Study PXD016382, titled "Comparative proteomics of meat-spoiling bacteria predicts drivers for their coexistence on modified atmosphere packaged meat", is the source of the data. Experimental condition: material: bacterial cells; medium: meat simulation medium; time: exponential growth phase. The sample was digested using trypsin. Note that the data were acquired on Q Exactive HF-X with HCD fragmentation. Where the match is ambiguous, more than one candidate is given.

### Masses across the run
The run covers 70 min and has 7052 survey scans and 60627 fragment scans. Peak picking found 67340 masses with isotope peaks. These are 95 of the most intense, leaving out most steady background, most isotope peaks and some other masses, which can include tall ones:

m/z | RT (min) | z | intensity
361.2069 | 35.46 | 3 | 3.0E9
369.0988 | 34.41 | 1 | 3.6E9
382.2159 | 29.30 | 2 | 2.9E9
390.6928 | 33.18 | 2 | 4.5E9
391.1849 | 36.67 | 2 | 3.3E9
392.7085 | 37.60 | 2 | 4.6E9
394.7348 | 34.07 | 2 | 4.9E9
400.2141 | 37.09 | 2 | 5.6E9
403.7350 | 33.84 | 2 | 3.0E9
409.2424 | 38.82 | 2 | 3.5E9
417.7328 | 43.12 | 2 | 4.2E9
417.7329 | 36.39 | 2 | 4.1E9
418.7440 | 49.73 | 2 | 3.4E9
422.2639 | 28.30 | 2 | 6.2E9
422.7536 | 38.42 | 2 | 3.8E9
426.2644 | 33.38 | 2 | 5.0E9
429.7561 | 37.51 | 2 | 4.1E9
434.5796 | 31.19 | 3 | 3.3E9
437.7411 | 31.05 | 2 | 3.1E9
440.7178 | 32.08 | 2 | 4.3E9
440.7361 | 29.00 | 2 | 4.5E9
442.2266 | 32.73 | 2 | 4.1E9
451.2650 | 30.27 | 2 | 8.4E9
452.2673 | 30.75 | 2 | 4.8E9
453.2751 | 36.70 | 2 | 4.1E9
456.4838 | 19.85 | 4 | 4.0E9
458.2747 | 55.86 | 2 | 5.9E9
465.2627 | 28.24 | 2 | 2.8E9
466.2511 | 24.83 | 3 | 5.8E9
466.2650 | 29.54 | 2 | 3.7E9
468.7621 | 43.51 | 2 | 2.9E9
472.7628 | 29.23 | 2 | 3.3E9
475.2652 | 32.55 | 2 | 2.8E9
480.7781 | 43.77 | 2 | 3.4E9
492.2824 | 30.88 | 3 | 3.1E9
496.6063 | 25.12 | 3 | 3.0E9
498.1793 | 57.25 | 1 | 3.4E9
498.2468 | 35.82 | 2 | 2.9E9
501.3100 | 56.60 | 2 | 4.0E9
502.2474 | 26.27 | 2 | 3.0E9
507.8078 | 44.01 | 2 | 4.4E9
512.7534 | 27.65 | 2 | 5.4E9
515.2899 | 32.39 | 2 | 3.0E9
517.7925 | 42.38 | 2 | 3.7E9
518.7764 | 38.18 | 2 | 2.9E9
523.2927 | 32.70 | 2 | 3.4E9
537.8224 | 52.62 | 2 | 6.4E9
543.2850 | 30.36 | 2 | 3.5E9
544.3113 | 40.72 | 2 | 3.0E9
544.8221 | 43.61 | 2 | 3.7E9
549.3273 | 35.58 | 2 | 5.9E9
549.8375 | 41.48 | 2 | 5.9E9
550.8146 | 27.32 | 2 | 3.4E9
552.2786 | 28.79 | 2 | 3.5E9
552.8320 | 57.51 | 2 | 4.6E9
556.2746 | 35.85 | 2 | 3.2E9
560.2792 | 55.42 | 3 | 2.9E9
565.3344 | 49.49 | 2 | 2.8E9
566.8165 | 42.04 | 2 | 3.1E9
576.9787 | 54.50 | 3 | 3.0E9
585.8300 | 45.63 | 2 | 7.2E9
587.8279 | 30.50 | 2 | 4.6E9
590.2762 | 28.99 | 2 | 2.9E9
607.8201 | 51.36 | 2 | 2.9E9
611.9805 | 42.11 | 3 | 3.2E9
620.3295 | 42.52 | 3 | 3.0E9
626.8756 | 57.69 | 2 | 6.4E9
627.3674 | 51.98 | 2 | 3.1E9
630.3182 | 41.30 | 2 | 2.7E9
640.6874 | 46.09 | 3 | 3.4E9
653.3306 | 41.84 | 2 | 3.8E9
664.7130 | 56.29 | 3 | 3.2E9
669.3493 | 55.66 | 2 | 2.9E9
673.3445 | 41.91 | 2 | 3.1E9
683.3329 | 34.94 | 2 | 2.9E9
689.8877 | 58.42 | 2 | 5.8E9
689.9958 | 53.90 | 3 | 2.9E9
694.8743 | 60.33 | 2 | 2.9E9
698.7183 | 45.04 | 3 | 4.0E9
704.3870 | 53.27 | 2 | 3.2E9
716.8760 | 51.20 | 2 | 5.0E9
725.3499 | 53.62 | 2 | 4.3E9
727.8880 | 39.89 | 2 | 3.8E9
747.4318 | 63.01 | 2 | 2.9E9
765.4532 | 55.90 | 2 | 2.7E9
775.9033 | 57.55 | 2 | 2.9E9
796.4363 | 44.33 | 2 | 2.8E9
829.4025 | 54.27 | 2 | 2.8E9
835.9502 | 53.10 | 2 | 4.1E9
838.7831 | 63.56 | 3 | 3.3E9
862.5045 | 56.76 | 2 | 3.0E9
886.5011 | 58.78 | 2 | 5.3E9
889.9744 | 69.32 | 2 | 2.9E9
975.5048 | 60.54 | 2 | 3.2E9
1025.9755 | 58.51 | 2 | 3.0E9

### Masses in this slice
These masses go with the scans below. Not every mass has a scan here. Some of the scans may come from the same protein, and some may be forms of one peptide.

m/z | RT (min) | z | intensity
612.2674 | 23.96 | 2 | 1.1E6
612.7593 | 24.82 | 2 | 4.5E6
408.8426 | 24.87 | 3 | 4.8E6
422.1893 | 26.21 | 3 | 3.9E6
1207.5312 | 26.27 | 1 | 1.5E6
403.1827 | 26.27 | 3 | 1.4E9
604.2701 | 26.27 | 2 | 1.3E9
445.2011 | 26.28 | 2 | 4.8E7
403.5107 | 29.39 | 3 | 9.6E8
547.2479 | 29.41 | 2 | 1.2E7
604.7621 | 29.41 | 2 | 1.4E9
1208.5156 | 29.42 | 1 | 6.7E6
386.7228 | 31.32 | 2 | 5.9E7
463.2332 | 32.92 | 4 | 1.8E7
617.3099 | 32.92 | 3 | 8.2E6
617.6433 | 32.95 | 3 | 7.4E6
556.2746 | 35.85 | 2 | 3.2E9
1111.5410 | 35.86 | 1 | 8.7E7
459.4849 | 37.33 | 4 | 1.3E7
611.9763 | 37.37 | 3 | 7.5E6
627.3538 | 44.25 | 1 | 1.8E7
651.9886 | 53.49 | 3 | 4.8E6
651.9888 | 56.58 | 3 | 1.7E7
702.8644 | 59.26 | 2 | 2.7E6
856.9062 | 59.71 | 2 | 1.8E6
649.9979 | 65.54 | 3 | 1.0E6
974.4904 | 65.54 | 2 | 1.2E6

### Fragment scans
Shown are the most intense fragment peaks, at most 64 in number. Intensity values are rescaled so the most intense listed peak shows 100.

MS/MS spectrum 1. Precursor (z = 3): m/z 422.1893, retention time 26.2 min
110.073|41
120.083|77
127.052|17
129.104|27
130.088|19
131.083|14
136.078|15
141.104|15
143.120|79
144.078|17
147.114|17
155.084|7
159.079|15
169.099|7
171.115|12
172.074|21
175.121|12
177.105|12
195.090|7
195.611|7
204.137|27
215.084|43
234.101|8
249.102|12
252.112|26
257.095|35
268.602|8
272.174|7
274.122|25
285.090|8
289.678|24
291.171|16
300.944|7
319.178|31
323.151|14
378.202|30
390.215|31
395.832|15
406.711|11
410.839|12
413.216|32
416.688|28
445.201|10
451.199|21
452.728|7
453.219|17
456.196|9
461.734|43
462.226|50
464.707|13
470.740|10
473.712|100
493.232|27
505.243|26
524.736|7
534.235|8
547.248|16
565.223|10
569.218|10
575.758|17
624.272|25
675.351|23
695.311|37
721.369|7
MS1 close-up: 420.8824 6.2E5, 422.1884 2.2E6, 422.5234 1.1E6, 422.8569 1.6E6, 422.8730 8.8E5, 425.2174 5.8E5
Sequences that fit: no confident match

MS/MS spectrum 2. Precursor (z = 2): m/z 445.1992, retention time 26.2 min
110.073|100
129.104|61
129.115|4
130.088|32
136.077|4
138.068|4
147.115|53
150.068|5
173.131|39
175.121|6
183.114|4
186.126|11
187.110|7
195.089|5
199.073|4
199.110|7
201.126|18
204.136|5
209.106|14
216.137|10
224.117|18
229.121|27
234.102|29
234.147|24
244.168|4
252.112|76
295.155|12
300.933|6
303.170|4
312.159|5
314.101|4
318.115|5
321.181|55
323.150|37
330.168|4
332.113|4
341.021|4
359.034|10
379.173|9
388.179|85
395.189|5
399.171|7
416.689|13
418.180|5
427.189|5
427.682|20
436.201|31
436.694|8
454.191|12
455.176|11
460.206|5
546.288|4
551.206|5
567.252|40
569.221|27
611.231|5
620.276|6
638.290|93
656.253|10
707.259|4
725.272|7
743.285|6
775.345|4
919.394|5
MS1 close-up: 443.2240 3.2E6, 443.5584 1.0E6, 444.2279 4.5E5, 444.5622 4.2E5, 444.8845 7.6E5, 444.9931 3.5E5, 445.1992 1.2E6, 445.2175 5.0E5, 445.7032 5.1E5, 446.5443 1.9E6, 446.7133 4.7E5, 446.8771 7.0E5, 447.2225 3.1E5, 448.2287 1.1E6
Sequences that fit:
* GGHAMDSSK [0.99]
Protein: Decarboxylating 6-phosphogluconate dehydrogenase (gnd, A0AB35G114)
Fragment ions:
147.115,y1
234.147,y2
321.181,y3
567.252,y5
638.290,y6
775.345,y7
388.179,y7^2
416.689,y8^2
252.112,b3
323.150,b4
454.191,b5
569.221,b6
656.253,b7
743.285,b8
129.104,y1-H2O
130.088,y1-NH3
216.137,y2-H2O
303.170,y3-H2O
620.276,y6-H2O
379.173,y7-H2O^2
234.102,b3-H2O
551.206,b6-H2O
725.272,b8-H2O
224.117,a3
295.155,a4
195.089,GH internal
209.106,HA internal
318.115,AMD internal
455.176,HAMD internal
110.073,Imm-H

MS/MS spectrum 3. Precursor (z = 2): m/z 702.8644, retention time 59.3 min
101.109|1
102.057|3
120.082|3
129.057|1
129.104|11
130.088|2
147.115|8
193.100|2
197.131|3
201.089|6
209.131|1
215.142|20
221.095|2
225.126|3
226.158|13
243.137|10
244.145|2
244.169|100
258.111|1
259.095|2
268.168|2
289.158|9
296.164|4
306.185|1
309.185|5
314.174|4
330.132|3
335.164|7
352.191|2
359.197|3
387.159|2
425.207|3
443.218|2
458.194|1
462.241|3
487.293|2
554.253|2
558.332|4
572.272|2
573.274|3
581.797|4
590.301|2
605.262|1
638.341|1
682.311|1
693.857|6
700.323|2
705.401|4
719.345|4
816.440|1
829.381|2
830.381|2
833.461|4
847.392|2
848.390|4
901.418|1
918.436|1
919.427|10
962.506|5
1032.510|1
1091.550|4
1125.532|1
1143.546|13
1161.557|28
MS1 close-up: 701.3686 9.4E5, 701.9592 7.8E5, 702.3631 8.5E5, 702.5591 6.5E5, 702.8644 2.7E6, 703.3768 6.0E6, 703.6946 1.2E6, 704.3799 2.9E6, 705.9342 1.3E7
Sequences that fit:
* ELAEEQFAKDPK [0.99]
Protein: Decarboxylating 6-phosphogluconate dehydrogenase (gnd, A0AB35G114)
Fragment ions:
147.115,y1
244.169,y2
359.197,y3
487.293,y4
558.332,y5
705.401,y6
833.461,y7
962.506,y8
1091.550,y9
581.797,y10^2
638.341,y11^2
243.137,b2
314.174,b3
443.218,b4
700.323,b6
847.392,b7
918.436,b8
1161.557,b10
129.104,y1-H2O
130.088,y1-NH3
226.158,y2-H2O
816.440,y7-NH3
225.126,b2-H2O
296.164,b3-H2O
425.207,b4-H2O
554.253,b5-H2O
682.311,b6-H2O
829.381,b7-H2O
1143.546,b10-H2O
572.272,b10-H2O^2
102.057,a1
215.142,a2
693.857,p-H2O^2
201.089,AE internal
258.111,EQ internal
259.095,EE internal
330.132,AEE internal
458.194,AEEQ internal
462.241,FAKD internal
101.109,Imm-K
120.082,Imm-F

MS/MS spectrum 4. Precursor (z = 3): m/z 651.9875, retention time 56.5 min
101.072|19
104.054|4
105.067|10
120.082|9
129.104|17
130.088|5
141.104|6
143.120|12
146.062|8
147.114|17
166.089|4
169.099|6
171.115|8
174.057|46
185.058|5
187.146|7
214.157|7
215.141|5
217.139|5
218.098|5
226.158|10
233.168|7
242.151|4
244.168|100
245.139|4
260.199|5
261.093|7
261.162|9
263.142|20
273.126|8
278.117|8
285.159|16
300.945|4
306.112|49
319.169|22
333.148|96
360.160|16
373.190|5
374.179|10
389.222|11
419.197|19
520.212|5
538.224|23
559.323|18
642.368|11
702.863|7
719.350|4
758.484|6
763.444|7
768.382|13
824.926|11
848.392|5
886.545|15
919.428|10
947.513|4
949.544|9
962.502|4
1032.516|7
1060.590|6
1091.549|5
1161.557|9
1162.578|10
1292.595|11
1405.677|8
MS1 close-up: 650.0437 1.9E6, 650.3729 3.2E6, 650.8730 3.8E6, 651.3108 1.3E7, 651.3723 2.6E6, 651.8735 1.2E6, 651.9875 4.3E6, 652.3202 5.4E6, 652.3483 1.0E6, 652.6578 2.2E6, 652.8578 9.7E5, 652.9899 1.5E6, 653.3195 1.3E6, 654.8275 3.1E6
Against scan 3, this peptide measures about 549.23 Da heavier. Recurring here: scan 3's y1, y2, y8 and y9.
Sequences that fit:
* SW[+31.9898]LMELAEEQFAKDPK [0.90]
Protein: Decarboxylating 6-phosphogluconate dehydrogenase (gnd, A0AB35G114)
Fragment ions:
147.114,y1
244.168,y2
962.502,y8
1091.549,y9
1162.578,y10
702.863,y12^2
768.382,y13^2
824.926,y14^2
306.112,b2
419.197,b3
129.104,y1-H2O
130.088,y1-NH3
226.158,y2-H2O
278.117,a2
374.179,LME internal
101.072,Imm-Q
104.054,Imm-M
120.082,Imm-F

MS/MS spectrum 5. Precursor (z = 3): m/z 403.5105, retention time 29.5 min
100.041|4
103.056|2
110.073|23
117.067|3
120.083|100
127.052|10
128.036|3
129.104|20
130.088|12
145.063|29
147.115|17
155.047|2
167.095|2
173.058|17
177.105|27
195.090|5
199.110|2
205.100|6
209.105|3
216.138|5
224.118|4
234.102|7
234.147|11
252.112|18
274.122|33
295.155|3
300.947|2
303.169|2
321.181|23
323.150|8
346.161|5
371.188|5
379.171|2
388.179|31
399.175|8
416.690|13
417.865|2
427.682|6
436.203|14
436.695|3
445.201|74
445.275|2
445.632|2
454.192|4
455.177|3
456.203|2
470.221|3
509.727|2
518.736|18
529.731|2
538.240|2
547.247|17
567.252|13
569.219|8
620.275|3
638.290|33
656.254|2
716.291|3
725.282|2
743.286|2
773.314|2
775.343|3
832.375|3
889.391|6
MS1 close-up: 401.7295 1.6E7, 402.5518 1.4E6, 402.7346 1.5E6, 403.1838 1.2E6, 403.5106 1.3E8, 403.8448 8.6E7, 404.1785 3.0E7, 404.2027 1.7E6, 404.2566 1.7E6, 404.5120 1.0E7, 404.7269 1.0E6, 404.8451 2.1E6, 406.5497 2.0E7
Compared with scan 2, this peptide measures about 319.13 Da heavier. Shared peaks include scan 2's y1, y2, y3, y5, y6, y7, y7^2 and y8^2. Moved by the same mass: scan 2's b5 to 773.314 (b8 here).
Sequences that fit:
* N[+0.9840]GFGGHAMDSSK [0.99]
Protein: Decarboxylating 6-phosphogluconate dehydrogenase (gnd, A0AB35G114)
Fragment ions:
147.115,y1
234.147,y2
321.181,y3
567.252,y5
638.290,y6
775.343,y7
388.179,y7^2
832.375,y8
416.690,y8^2
889.391,y9
445.201,y9^2
518.736,y10^2
346.161,y10^3
547.247,y11^2
173.058,b2
773.314,b8
129.104,y1-H2O
130.088,y1-NH3
216.138,y2-H2O
303.169,y3-H2O
620.275,y6-H2O
379.171,y7-H2O^2
509.727,y10-H2O^2
538.240,y11-H2O^2
155.047,b2-H2O
145.063,a2
167.095,GH-CO internal
177.105,GF-CO internal
195.090,GH internal
205.100,GF internal
209.105,HA internal
252.112,GGH internal
323.150,GGHA internal
455.177,HAMD internal
110.073,Imm-H
120.083,Imm-F

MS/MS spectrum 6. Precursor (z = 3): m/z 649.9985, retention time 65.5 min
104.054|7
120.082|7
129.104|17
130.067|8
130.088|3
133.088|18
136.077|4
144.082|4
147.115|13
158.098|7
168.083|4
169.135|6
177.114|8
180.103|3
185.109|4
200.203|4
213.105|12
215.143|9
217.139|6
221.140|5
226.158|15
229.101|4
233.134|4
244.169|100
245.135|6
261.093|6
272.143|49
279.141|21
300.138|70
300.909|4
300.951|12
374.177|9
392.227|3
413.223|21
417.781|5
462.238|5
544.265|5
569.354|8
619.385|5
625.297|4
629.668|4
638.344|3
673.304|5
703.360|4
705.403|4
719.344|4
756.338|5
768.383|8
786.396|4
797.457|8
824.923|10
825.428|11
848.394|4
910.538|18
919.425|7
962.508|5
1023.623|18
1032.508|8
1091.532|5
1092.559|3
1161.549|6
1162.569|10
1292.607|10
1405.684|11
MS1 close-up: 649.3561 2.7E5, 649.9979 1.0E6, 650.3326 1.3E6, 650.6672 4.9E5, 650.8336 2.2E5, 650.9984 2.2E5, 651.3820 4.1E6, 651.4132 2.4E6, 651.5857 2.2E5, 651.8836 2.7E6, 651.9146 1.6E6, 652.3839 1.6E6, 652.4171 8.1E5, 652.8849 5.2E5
Relative to scan 4, the neutral mass is about 5.97 Da lighter. Recurring here: that scan's y1, y2, y8, y13^2 and y14^2. Shifted by that mass: scan 4's b2 to 300.138, b3 to 413.223.
Sequences that fit:
* [+26.0157]-SWLMELAEEQFAKDPK [0.85]
* none of these [0.15]
Protein: Decarboxylating 6-phosphogluconate dehydrogenase (gnd, A0AB35G114)
Fragment ions:
147.115,y1
244.169,y2
180.103,y3^2
705.403,y6
962.508,y8
638.344,y11^2
768.383,y13^2
824.923,y14^2
300.138,b2
413.223,b3
544.265,b4
673.304,b5
786.396,b6
129.104,y1-H2O
130.088,y1-NH3
226.158,y2-H2O
272.143,a2
217.139,LM-CO internal
245.135,LM internal
261.093,ME internal
374.177,LME internal
462.238,FAKD internal
104.054,Imm-M
120.082,Imm-F
825.428,y14^2 isotope

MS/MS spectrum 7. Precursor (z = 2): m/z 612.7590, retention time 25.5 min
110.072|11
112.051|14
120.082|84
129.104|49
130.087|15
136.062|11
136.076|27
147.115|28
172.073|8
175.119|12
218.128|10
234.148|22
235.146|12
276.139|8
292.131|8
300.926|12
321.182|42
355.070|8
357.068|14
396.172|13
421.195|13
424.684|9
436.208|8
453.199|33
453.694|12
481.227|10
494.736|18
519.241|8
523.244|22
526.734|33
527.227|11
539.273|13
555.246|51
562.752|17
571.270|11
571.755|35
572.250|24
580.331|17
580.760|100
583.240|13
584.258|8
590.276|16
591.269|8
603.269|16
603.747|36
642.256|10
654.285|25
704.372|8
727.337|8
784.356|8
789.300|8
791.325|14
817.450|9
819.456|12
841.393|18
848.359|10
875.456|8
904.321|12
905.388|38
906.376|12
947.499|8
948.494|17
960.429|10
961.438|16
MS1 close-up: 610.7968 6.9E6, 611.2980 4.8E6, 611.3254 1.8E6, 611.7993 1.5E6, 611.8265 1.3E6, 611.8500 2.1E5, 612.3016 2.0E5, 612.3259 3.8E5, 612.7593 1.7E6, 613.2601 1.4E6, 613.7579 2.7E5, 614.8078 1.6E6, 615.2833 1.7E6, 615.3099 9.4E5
Compared with scan 5, the neutral mass is about 15.99 Da heavier. Shared peaks include that scan's y1, y2 and y3. Shifted by that mass, divided by the ion's charge: scan 5's b8 to 789.300, y5 to 583.240, y6 to 654.285, y7 to 791.325, y7^2 to 396.172.
Sequences that fit:
* N[+0.9840]GFGGHAM[+15.9949]DSSK [0.98]
Protein: Decarboxylating 6-phosphogluconate dehydrogenase (gnd, A0AB35G114)
Fragment ions:
147.115,y1
234.148,y2
321.182,y3
436.208,y4
583.240,y5
654.285,y6
791.325,y7
396.172,y7^2
848.359,y8
424.684,y8^2
905.388,y9
453.199,y9^2
526.734,y10^2
555.246,y11^2
642.256,b7
789.300,b8
904.321,b9
129.104,y1-H2O
130.087,y1-NH3
841.393,y9-CH4SO
421.195,y9-CH4SO^2
494.736,y10-CH4SO^2
523.244,y11-CH4SO^2
292.131,a3
580.760,p-CH4SO^2
603.747,p-H2O^2
110.072,Imm-H
120.082,Imm-F

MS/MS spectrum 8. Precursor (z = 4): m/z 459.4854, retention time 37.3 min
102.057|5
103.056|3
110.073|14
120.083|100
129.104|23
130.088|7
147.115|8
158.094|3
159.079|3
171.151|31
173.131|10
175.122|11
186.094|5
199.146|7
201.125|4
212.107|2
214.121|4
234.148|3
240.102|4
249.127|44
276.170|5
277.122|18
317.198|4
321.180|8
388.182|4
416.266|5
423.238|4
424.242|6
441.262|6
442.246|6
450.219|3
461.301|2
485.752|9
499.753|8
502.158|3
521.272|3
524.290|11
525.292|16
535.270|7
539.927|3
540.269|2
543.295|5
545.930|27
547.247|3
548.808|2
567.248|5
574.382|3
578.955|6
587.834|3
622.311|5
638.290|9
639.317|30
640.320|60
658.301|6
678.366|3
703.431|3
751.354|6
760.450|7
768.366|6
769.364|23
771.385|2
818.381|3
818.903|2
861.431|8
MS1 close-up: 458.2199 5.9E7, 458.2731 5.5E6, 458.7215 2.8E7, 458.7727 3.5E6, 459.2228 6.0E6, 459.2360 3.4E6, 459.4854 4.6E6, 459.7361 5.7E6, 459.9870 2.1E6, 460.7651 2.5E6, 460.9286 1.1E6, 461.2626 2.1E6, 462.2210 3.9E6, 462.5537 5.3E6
Sequences that fit:
* VVSALRN[+0.9840]GFGGHAMDSSK at M+1 [0.85]
* none of these [0.15]
Protein: Decarboxylating 6-phosphogluconate dehydrogenase (gnd, A0AB35G114)
Fragment ions:
147.115,y1
234.148,y2
321.180,y3
567.248,y5
638.290,y6
388.182,y7^2
547.247,y11^2
545.930,y16^3
578.955,y17^3
199.146,b2
129.104,y1-H2O
130.088,y1-NH3
171.151,a2
442.246,LRN[+0.9840]G internal
110.073,Imm-H
120.083,Imm-F

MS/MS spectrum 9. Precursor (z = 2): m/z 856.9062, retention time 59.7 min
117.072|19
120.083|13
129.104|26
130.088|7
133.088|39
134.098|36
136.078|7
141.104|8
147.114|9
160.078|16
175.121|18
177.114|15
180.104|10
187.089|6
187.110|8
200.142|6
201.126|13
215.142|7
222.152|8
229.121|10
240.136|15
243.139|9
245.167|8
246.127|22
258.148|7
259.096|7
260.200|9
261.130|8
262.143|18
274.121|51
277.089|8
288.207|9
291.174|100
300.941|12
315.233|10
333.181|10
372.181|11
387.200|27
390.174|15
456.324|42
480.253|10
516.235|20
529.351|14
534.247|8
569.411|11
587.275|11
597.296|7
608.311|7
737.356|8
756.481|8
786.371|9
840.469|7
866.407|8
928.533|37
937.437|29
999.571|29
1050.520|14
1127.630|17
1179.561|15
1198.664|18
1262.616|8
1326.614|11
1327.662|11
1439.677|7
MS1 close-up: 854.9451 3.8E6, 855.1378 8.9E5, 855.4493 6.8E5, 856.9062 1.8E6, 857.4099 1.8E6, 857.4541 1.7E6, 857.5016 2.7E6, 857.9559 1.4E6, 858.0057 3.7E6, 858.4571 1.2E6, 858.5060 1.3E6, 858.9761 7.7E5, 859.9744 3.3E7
Sequences that fit:
* SWLM[+15.9949]ELAEEQFAKD [0.99]
Protein: Decarboxylating 6-phosphogluconate dehydrogenase (gnd, A0AB35G114)
Fragment ions:
262.143,y2
333.181,y3
480.253,y4
608.311,y5
737.356,y6
866.407,y7
937.437,y8
1050.520,y9
1179.561,y10
1326.614,y11
1439.677,y12
274.121,b2
387.200,b3
534.247,b4
516.235,b4-H2O
246.127,a2
390.174,LM[+15.9949]E internal
120.083,Imm-F

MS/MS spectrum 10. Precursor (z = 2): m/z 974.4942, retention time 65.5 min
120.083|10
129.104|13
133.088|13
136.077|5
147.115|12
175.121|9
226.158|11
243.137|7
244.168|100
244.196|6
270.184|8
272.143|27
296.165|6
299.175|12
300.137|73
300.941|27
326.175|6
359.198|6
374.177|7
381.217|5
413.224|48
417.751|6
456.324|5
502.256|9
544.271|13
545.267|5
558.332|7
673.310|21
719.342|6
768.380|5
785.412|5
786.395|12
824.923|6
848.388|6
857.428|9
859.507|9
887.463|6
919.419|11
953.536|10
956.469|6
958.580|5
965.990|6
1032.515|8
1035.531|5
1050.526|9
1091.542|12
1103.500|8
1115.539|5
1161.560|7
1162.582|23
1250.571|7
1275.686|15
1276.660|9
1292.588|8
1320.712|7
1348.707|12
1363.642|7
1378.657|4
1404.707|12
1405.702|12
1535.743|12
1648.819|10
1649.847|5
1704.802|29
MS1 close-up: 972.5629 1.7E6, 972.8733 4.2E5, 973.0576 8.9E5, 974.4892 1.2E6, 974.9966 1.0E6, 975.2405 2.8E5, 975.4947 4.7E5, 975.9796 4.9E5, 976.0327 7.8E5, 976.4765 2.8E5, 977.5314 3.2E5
The same neutral mass as scan 6, in a different charge state and at about the same time. The peaks in common include scan 6's b3, b4, b5, b6, y1, y2, y13^2 and y14^2.
Sequences that fit:
* [+26.0157]-SWLMELAEEQFAKDPK [0.85]
* none of these [0.15]
Protein: Decarboxylating 6-phosphogluconate dehydrogenase (gnd, A0AB35G114)
Fragment ions:
147.115,y1
244.168,y2
359.198,y3
558.332,y5
1091.542,y9
1162.582,y10
1275.686,y11
1404.707,y12
1535.743,y13
768.380,y13^2
1648.819,y14
824.923,y14^2
300.137,b2
413.224,b3
544.271,b4
673.310,b5
786.395,b6
857.428,b7
1115.539,b9
1704.802,b14
129.104,y1-H2O
226.158,y2-H2O
272.143,a2
965.990,p-NH3^2
243.137,EL internal
374.177,LME internal
120.083,Imm-F
1405.702,y12 isotope

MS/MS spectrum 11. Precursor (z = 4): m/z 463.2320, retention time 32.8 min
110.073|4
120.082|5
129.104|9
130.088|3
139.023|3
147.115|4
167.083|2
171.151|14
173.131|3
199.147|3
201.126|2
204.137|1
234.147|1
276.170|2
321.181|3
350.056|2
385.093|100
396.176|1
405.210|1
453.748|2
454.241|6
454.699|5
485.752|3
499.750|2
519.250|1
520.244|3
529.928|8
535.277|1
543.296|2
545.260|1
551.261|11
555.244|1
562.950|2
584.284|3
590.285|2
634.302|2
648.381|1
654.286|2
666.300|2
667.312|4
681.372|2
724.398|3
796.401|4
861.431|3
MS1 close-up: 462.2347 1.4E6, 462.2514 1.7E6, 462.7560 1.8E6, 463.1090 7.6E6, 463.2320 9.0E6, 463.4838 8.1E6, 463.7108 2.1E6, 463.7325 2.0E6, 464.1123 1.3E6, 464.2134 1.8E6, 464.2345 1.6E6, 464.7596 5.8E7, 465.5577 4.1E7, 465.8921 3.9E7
Against scan 7, this peptide measures about 625.40 Da heavier. Recurring here: that scan's y1, y2, y3, y6, y7^2 and y11^2.
Sequences that fit:
* VVSALRN[+0.9840]GFGGHAM[+15.9949]DSSK [0.85]
* none of these [0.15]
Protein: Decarboxylating 6-phosphogluconate dehydrogenase (gnd, A0AB35G114)
Fragment ions:
147.115,y1
234.147,y2
321.181,y3
654.286,y6
396.176,y7^2
555.244,y11^2
551.261,y16^3
584.284,y17^3
199.147,b2
129.104,y1-H2O
130.088,y1-NH3
519.250,y5-CH4SO
590.285,y6-CH4SO
171.151,a2
110.073,Imm-H
120.082,Imm-F

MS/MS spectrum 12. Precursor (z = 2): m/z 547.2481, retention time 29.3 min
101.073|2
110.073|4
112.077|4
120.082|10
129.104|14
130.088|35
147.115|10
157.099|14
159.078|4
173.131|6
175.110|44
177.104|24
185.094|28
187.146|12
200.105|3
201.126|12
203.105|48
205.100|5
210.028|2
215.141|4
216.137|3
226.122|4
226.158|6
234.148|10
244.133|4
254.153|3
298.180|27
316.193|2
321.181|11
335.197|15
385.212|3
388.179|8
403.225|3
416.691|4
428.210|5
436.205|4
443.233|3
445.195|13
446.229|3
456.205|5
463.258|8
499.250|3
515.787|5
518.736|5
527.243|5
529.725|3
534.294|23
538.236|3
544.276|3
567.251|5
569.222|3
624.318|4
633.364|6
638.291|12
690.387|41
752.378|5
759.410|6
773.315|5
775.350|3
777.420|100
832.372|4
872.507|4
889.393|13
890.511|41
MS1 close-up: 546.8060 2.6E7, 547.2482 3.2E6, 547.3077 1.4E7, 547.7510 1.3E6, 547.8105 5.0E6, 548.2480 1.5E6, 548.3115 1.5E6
Against scan 2, the neutral mass is about 204.10 Da heavier. Shared peaks include that scan's y1, y2, y3, y5, y6, y7, y7^2 and y8^2. Shifted by that mass: scan 2's b3 to 456.205 (b5 here), b4 to 527.243 (b6 here), b6 to 773.315 (b8 here).
Sequences that fit:
* GFGGHAMDSSK [0.99]
Protein: Decarboxylating 6-phosphogluconate dehydrogenase (gnd, A0AB35G114)
Fragment ions:
147.115,y1
234.148,y2
321.181,y3
436.205,y4
567.251,y5
638.291,y6
775.350,y7
388.179,y7^2
832.372,y8
416.691,y8^2
889.393,y9
518.736,y10^2
205.100,b2
456.205,b5
527.243,b6
773.315,b8
129.104,y1-H2O
130.088,y1-NH3
216.137,y2-H2O
177.104,a2
428.210,a5
499.250,a6
110.073,Imm-H
120.082,Imm-F

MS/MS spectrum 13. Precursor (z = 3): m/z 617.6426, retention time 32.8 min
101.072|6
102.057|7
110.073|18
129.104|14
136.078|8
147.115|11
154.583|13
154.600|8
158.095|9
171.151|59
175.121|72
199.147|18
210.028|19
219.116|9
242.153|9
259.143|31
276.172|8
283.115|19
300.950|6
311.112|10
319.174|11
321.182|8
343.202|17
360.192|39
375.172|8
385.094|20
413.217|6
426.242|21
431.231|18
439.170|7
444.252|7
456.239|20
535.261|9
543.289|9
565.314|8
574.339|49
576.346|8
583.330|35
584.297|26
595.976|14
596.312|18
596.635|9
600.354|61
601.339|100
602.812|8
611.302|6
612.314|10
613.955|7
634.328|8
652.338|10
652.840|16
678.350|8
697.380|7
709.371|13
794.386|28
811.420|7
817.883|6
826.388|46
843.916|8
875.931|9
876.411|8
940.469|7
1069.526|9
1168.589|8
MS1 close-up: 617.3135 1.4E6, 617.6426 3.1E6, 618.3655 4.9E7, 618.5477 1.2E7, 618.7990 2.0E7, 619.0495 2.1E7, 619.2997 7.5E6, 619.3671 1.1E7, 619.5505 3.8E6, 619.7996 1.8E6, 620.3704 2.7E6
Sequences that fit: no confident match

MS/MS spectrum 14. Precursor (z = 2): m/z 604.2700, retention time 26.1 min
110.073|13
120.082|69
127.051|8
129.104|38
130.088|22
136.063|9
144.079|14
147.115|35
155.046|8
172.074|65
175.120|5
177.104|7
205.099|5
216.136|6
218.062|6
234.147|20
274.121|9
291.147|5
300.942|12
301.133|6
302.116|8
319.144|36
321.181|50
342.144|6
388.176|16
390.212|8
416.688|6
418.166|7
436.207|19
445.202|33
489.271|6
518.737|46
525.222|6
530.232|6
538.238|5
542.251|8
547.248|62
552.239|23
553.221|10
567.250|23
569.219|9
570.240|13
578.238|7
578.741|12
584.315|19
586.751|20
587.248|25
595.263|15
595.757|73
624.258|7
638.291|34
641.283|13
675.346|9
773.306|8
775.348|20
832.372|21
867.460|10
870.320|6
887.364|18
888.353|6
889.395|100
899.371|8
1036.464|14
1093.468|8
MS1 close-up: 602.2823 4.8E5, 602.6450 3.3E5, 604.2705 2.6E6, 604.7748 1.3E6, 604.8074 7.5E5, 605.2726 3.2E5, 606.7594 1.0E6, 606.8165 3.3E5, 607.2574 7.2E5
Against scan 5, the neutral mass is about 0.98 Da lighter. The peaks in common include that scan's y7, y7^2, y8, y8^2, y9, y9^2, y10^2 and y11^2. Shifted by that mass: that scan's b2 to 172.074.
Sequences that fit:
* NGFGGHAMDSSK [0.99]
Protein: Decarboxylating 6-phosphogluconate dehydrogenase (gnd, A0AB35G114)
Fragment ions:
147.115,y1
234.147,y2
321.181,y3
436.207,y4
567.250,y5
638.291,y6
775.348,y7
388.176,y7^2
832.372,y8
416.688,y8^2
889.395,y9
445.202,y9^2
1036.464,y10
518.737,y10^2
547.248,y11^2
172.074,b2
319.144,b3
641.283,b7
887.364,b9
129.104,y1-H2O
130.088,y1-NH3
216.136,y2-H2O
538.238,y11-H2O^2
155.046,b2-NH3
301.133,b3-H2O
302.116,b3-NH3
552.239,b6-H2O
553.221,b6-NH3
624.258,b7-NH3
870.320,b9-NH3
144.079,a2
291.147,a3
595.263,p-H2O^2
595.757,p-NH3^2
177.104,GF-CO internal
205.099,GF internal
110.073,Imm-H
120.082,Imm-F

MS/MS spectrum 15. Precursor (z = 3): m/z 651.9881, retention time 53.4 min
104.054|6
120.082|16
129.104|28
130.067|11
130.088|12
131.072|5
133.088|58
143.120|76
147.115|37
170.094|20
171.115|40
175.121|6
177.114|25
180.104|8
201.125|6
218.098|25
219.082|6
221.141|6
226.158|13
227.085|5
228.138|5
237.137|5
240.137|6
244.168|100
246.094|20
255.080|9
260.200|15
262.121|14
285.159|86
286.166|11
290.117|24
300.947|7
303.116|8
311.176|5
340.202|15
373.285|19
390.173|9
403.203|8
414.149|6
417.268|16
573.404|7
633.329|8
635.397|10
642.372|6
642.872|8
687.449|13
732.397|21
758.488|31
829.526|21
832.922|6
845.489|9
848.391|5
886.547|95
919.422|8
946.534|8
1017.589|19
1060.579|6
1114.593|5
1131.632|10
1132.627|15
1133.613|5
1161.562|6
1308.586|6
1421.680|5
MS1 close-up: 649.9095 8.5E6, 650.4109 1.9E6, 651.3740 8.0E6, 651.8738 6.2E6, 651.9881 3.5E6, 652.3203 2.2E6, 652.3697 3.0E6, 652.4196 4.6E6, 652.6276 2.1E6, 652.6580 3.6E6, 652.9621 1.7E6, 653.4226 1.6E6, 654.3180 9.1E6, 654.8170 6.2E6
Sequences that fit:
* SW[+15.9949]LM[+15.9949]ELAEEQFAKDPK [0.40]
* none of these [0.60]
Protein: Decarboxylating 6-phosphogluconate dehydrogenase (gnd, A0AB35G114), if the peptide is right
Fragment ions:
147.115,y1
244.168,y2
180.104,y3^2
832.922,y14^2
290.117,b2
403.203,b3
129.104,y1-H2O
130.088,y1-NH3
226.158,y2-H2O
262.121,a2
104.054,Imm-M
120.082,Imm-F

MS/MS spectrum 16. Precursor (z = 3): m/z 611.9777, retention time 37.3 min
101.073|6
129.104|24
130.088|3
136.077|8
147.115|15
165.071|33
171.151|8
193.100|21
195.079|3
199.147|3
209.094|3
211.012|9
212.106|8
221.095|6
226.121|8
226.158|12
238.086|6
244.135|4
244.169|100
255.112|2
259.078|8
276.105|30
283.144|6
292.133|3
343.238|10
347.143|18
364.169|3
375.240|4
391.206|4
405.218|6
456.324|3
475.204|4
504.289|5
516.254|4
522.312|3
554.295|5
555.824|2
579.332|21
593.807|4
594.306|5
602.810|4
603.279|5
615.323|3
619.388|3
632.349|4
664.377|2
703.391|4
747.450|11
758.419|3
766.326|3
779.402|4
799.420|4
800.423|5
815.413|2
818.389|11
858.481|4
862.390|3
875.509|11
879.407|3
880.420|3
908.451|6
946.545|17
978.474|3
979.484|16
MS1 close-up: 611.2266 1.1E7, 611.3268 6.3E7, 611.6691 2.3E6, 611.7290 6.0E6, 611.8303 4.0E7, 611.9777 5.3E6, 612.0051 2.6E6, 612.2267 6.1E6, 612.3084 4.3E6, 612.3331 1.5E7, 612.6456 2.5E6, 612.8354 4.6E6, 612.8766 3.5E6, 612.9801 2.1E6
Sequences that fit: unidentified

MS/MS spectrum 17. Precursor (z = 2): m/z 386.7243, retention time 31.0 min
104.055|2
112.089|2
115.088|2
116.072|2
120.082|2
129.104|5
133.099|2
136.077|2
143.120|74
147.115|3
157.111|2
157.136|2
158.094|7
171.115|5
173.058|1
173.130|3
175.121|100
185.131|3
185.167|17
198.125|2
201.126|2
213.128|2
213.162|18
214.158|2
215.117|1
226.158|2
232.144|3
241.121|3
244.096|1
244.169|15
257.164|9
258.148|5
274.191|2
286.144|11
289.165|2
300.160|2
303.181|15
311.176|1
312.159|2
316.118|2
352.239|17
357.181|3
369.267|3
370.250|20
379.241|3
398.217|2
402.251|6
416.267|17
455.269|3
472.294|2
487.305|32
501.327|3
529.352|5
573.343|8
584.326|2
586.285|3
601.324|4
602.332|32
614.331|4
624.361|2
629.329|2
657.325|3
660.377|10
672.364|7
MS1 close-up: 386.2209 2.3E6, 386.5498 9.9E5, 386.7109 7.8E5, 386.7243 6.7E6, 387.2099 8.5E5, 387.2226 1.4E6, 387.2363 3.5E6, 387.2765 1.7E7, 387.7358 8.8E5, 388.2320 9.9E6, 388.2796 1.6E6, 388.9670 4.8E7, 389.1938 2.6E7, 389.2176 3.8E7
Sequences that fit:
* [+57.0215]-LDAIAGR [0.85]
* none of these [0.15]
Protein: Decarboxylating 6-phosphogluconate dehydrogenase (gnd, A0AB35G114)
Fragment ions:
175.121,y1
232.144,y2
303.181,y3
416.267,y4
487.305,y5
602.332,y6
171.115,b1
286.144,b2
357.181,b3
157.111,y1-H2O
158.094,y1-NH3
215.117,y2-NH3
584.326,y6-H2O
143.120,a1
258.148,a2
157.136,AI-CO internal
185.131,AI internal
300.160,DAI internal
112.089,Imm-R-NH3

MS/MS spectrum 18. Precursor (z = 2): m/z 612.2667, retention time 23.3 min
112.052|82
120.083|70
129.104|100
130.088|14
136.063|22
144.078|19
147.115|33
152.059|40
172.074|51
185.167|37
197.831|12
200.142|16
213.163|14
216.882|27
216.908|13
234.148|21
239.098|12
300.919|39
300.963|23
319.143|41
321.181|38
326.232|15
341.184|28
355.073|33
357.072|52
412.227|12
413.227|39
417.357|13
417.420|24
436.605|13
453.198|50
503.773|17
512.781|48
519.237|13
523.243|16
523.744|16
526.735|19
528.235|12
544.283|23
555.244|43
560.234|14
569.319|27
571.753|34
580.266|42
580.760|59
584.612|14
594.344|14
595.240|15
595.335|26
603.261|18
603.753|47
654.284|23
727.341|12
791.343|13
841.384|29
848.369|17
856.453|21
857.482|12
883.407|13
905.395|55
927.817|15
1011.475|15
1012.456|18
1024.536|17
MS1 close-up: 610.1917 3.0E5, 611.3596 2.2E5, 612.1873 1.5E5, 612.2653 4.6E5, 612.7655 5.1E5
Against scan 7, the neutral mass is about 0.98 Da lighter. Recurring here: scan 7's y3, y6, y7, y8, y9, y9^2, y10^2 and y11^2.
Sequences that fit:
* NGFGGHAM[+15.9949]DSSK [0.99]
Protein: Decarboxylating 6-phosphogluconate dehydrogenase (gnd, A0AB35G114)
Fragment ions:
147.115,y1
234.148,y2
321.181,y3
654.284,y6
791.343,y7
848.369,y8
905.395,y9
453.198,y9^2
526.735,y10^2
555.244,y11^2
172.074,b2
319.143,b3
129.104,y1-H2O
130.088,y1-NH3
727.341,y7-CH4SO
841.384,y9-CH4SO
523.243,y11-CH4SO^2
144.078,a2
580.266,p-CH4SO^2
603.261,p-H2O^2
603.753,p-NH3^2
120.083,Imm-F
523.744,y11-CH4SO^2 isotope

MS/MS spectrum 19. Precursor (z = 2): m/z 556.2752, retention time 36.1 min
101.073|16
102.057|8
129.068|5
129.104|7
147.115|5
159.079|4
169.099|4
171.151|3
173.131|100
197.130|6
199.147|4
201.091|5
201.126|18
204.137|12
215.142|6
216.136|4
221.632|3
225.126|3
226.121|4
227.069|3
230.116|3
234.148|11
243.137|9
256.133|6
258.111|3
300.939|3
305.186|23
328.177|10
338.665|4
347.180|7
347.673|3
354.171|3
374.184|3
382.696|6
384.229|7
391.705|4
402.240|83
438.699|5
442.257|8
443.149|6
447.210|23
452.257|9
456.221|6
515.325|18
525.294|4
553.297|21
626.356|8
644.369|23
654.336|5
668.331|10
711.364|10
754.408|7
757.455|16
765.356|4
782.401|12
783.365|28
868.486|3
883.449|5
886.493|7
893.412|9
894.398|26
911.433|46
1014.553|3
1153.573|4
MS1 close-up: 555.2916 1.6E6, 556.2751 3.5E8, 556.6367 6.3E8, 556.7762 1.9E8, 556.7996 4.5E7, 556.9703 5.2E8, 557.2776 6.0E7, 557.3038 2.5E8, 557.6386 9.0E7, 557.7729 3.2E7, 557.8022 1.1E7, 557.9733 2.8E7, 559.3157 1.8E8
Sequences that fit:
* SLQDDTFTGK [0.99]
Protein: Decarboxylating 6-phosphogluconate dehydrogenase (gnd, A0AB35G114)
Fragment ions:
147.115,y1
204.137,y2
305.186,y3
452.257,y4
668.331,y6
783.365,y7
201.126,b2
129.104,y1-H2O
765.356,y7-H2O
893.412,y8-H2O
894.398,y8-NH3
447.210,y8-H2O^2
173.131,a2
101.073,Imm-Q
Looks chimeric with: GRNPQTGAEIEIPASK (3+), giving y2 234.148, b3 328.177, y4 402.240, y5 515.325, y6 644.369, b6 654.336, b7 711.364, y7 757.455, b8 782.401, b11 1153.573

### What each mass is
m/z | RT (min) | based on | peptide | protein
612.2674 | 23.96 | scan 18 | NGFGGHAM[+15.9949]DSSK | gnd
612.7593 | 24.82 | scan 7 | N[+0.9840]GFGGHAM[+15.9949]DSSK | gnd
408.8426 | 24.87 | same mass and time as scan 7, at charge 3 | N[+0.9840]GFGGHAM[+15.9949]DSSK | gnd
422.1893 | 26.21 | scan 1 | unknown | -
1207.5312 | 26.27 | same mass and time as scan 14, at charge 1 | NGFGGHAMDSSK | gnd
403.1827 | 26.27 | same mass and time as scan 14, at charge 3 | NGFGGHAMDSSK | gnd
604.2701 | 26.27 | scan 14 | NGFGGHAMDSSK | gnd
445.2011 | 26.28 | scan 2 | GGHAMDSSK | gnd
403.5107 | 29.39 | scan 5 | N[+0.9840]GFGGHAMDSSK | gnd
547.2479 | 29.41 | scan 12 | GFGGHAMDSSK | gnd
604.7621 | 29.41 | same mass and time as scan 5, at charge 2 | N[+0.9840]GFGGHAMDSSK | gnd
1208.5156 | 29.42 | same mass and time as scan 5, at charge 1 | N[+0.9840]GFGGHAMDSSK | gnd
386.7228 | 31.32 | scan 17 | [+57.0215]-LDAIAGR | gnd
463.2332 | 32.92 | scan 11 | VVSALRN[+0.9840]GFGGHAM[+15.9949]DSSK | gnd
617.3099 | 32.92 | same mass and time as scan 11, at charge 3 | VVSALRN[+0.9840]GFGGHAM[+15.9949]DSSK | gnd
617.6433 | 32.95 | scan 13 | unknown | -
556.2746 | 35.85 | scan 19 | SLQDDTFTGK | gnd
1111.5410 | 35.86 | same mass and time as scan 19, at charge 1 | SLQDDTFTGK | gnd
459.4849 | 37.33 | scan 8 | VVSALRN[+0.9840]GFGGHAMDSSK at M+1 | gnd
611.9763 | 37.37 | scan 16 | unknown | -
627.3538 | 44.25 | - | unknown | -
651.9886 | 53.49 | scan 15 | SW[+15.9949]LM[+15.9949]ELAEEQFAKDPK (only a guess) | gnd, if the peptide is right
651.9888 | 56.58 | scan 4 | SW[+31.9898]LMELAEEQFAKDPK | gnd
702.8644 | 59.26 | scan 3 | ELAEEQFAKDPK | gnd
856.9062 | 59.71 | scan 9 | SWLM[+15.9949]ELAEEQFAKD | gnd
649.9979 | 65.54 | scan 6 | [+26.0157]-SWLMELAEEQFAKDPK | gnd
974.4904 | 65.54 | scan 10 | [+26.0157]-SWLMELAEEQFAKDPK | gnd

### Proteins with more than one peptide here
- Scans 2, 3, 4, 5, 6, 7, 8, 9, 10, 11, 12, 14, 17, 18 and 19: 9 peptides of Decarboxylating 6-phosphogluconate dehydrogenase (gnd, A0AB35G114). These scans cover residues 219-241 and 275-302 of its 302 residues. Scan 15 may belong here too.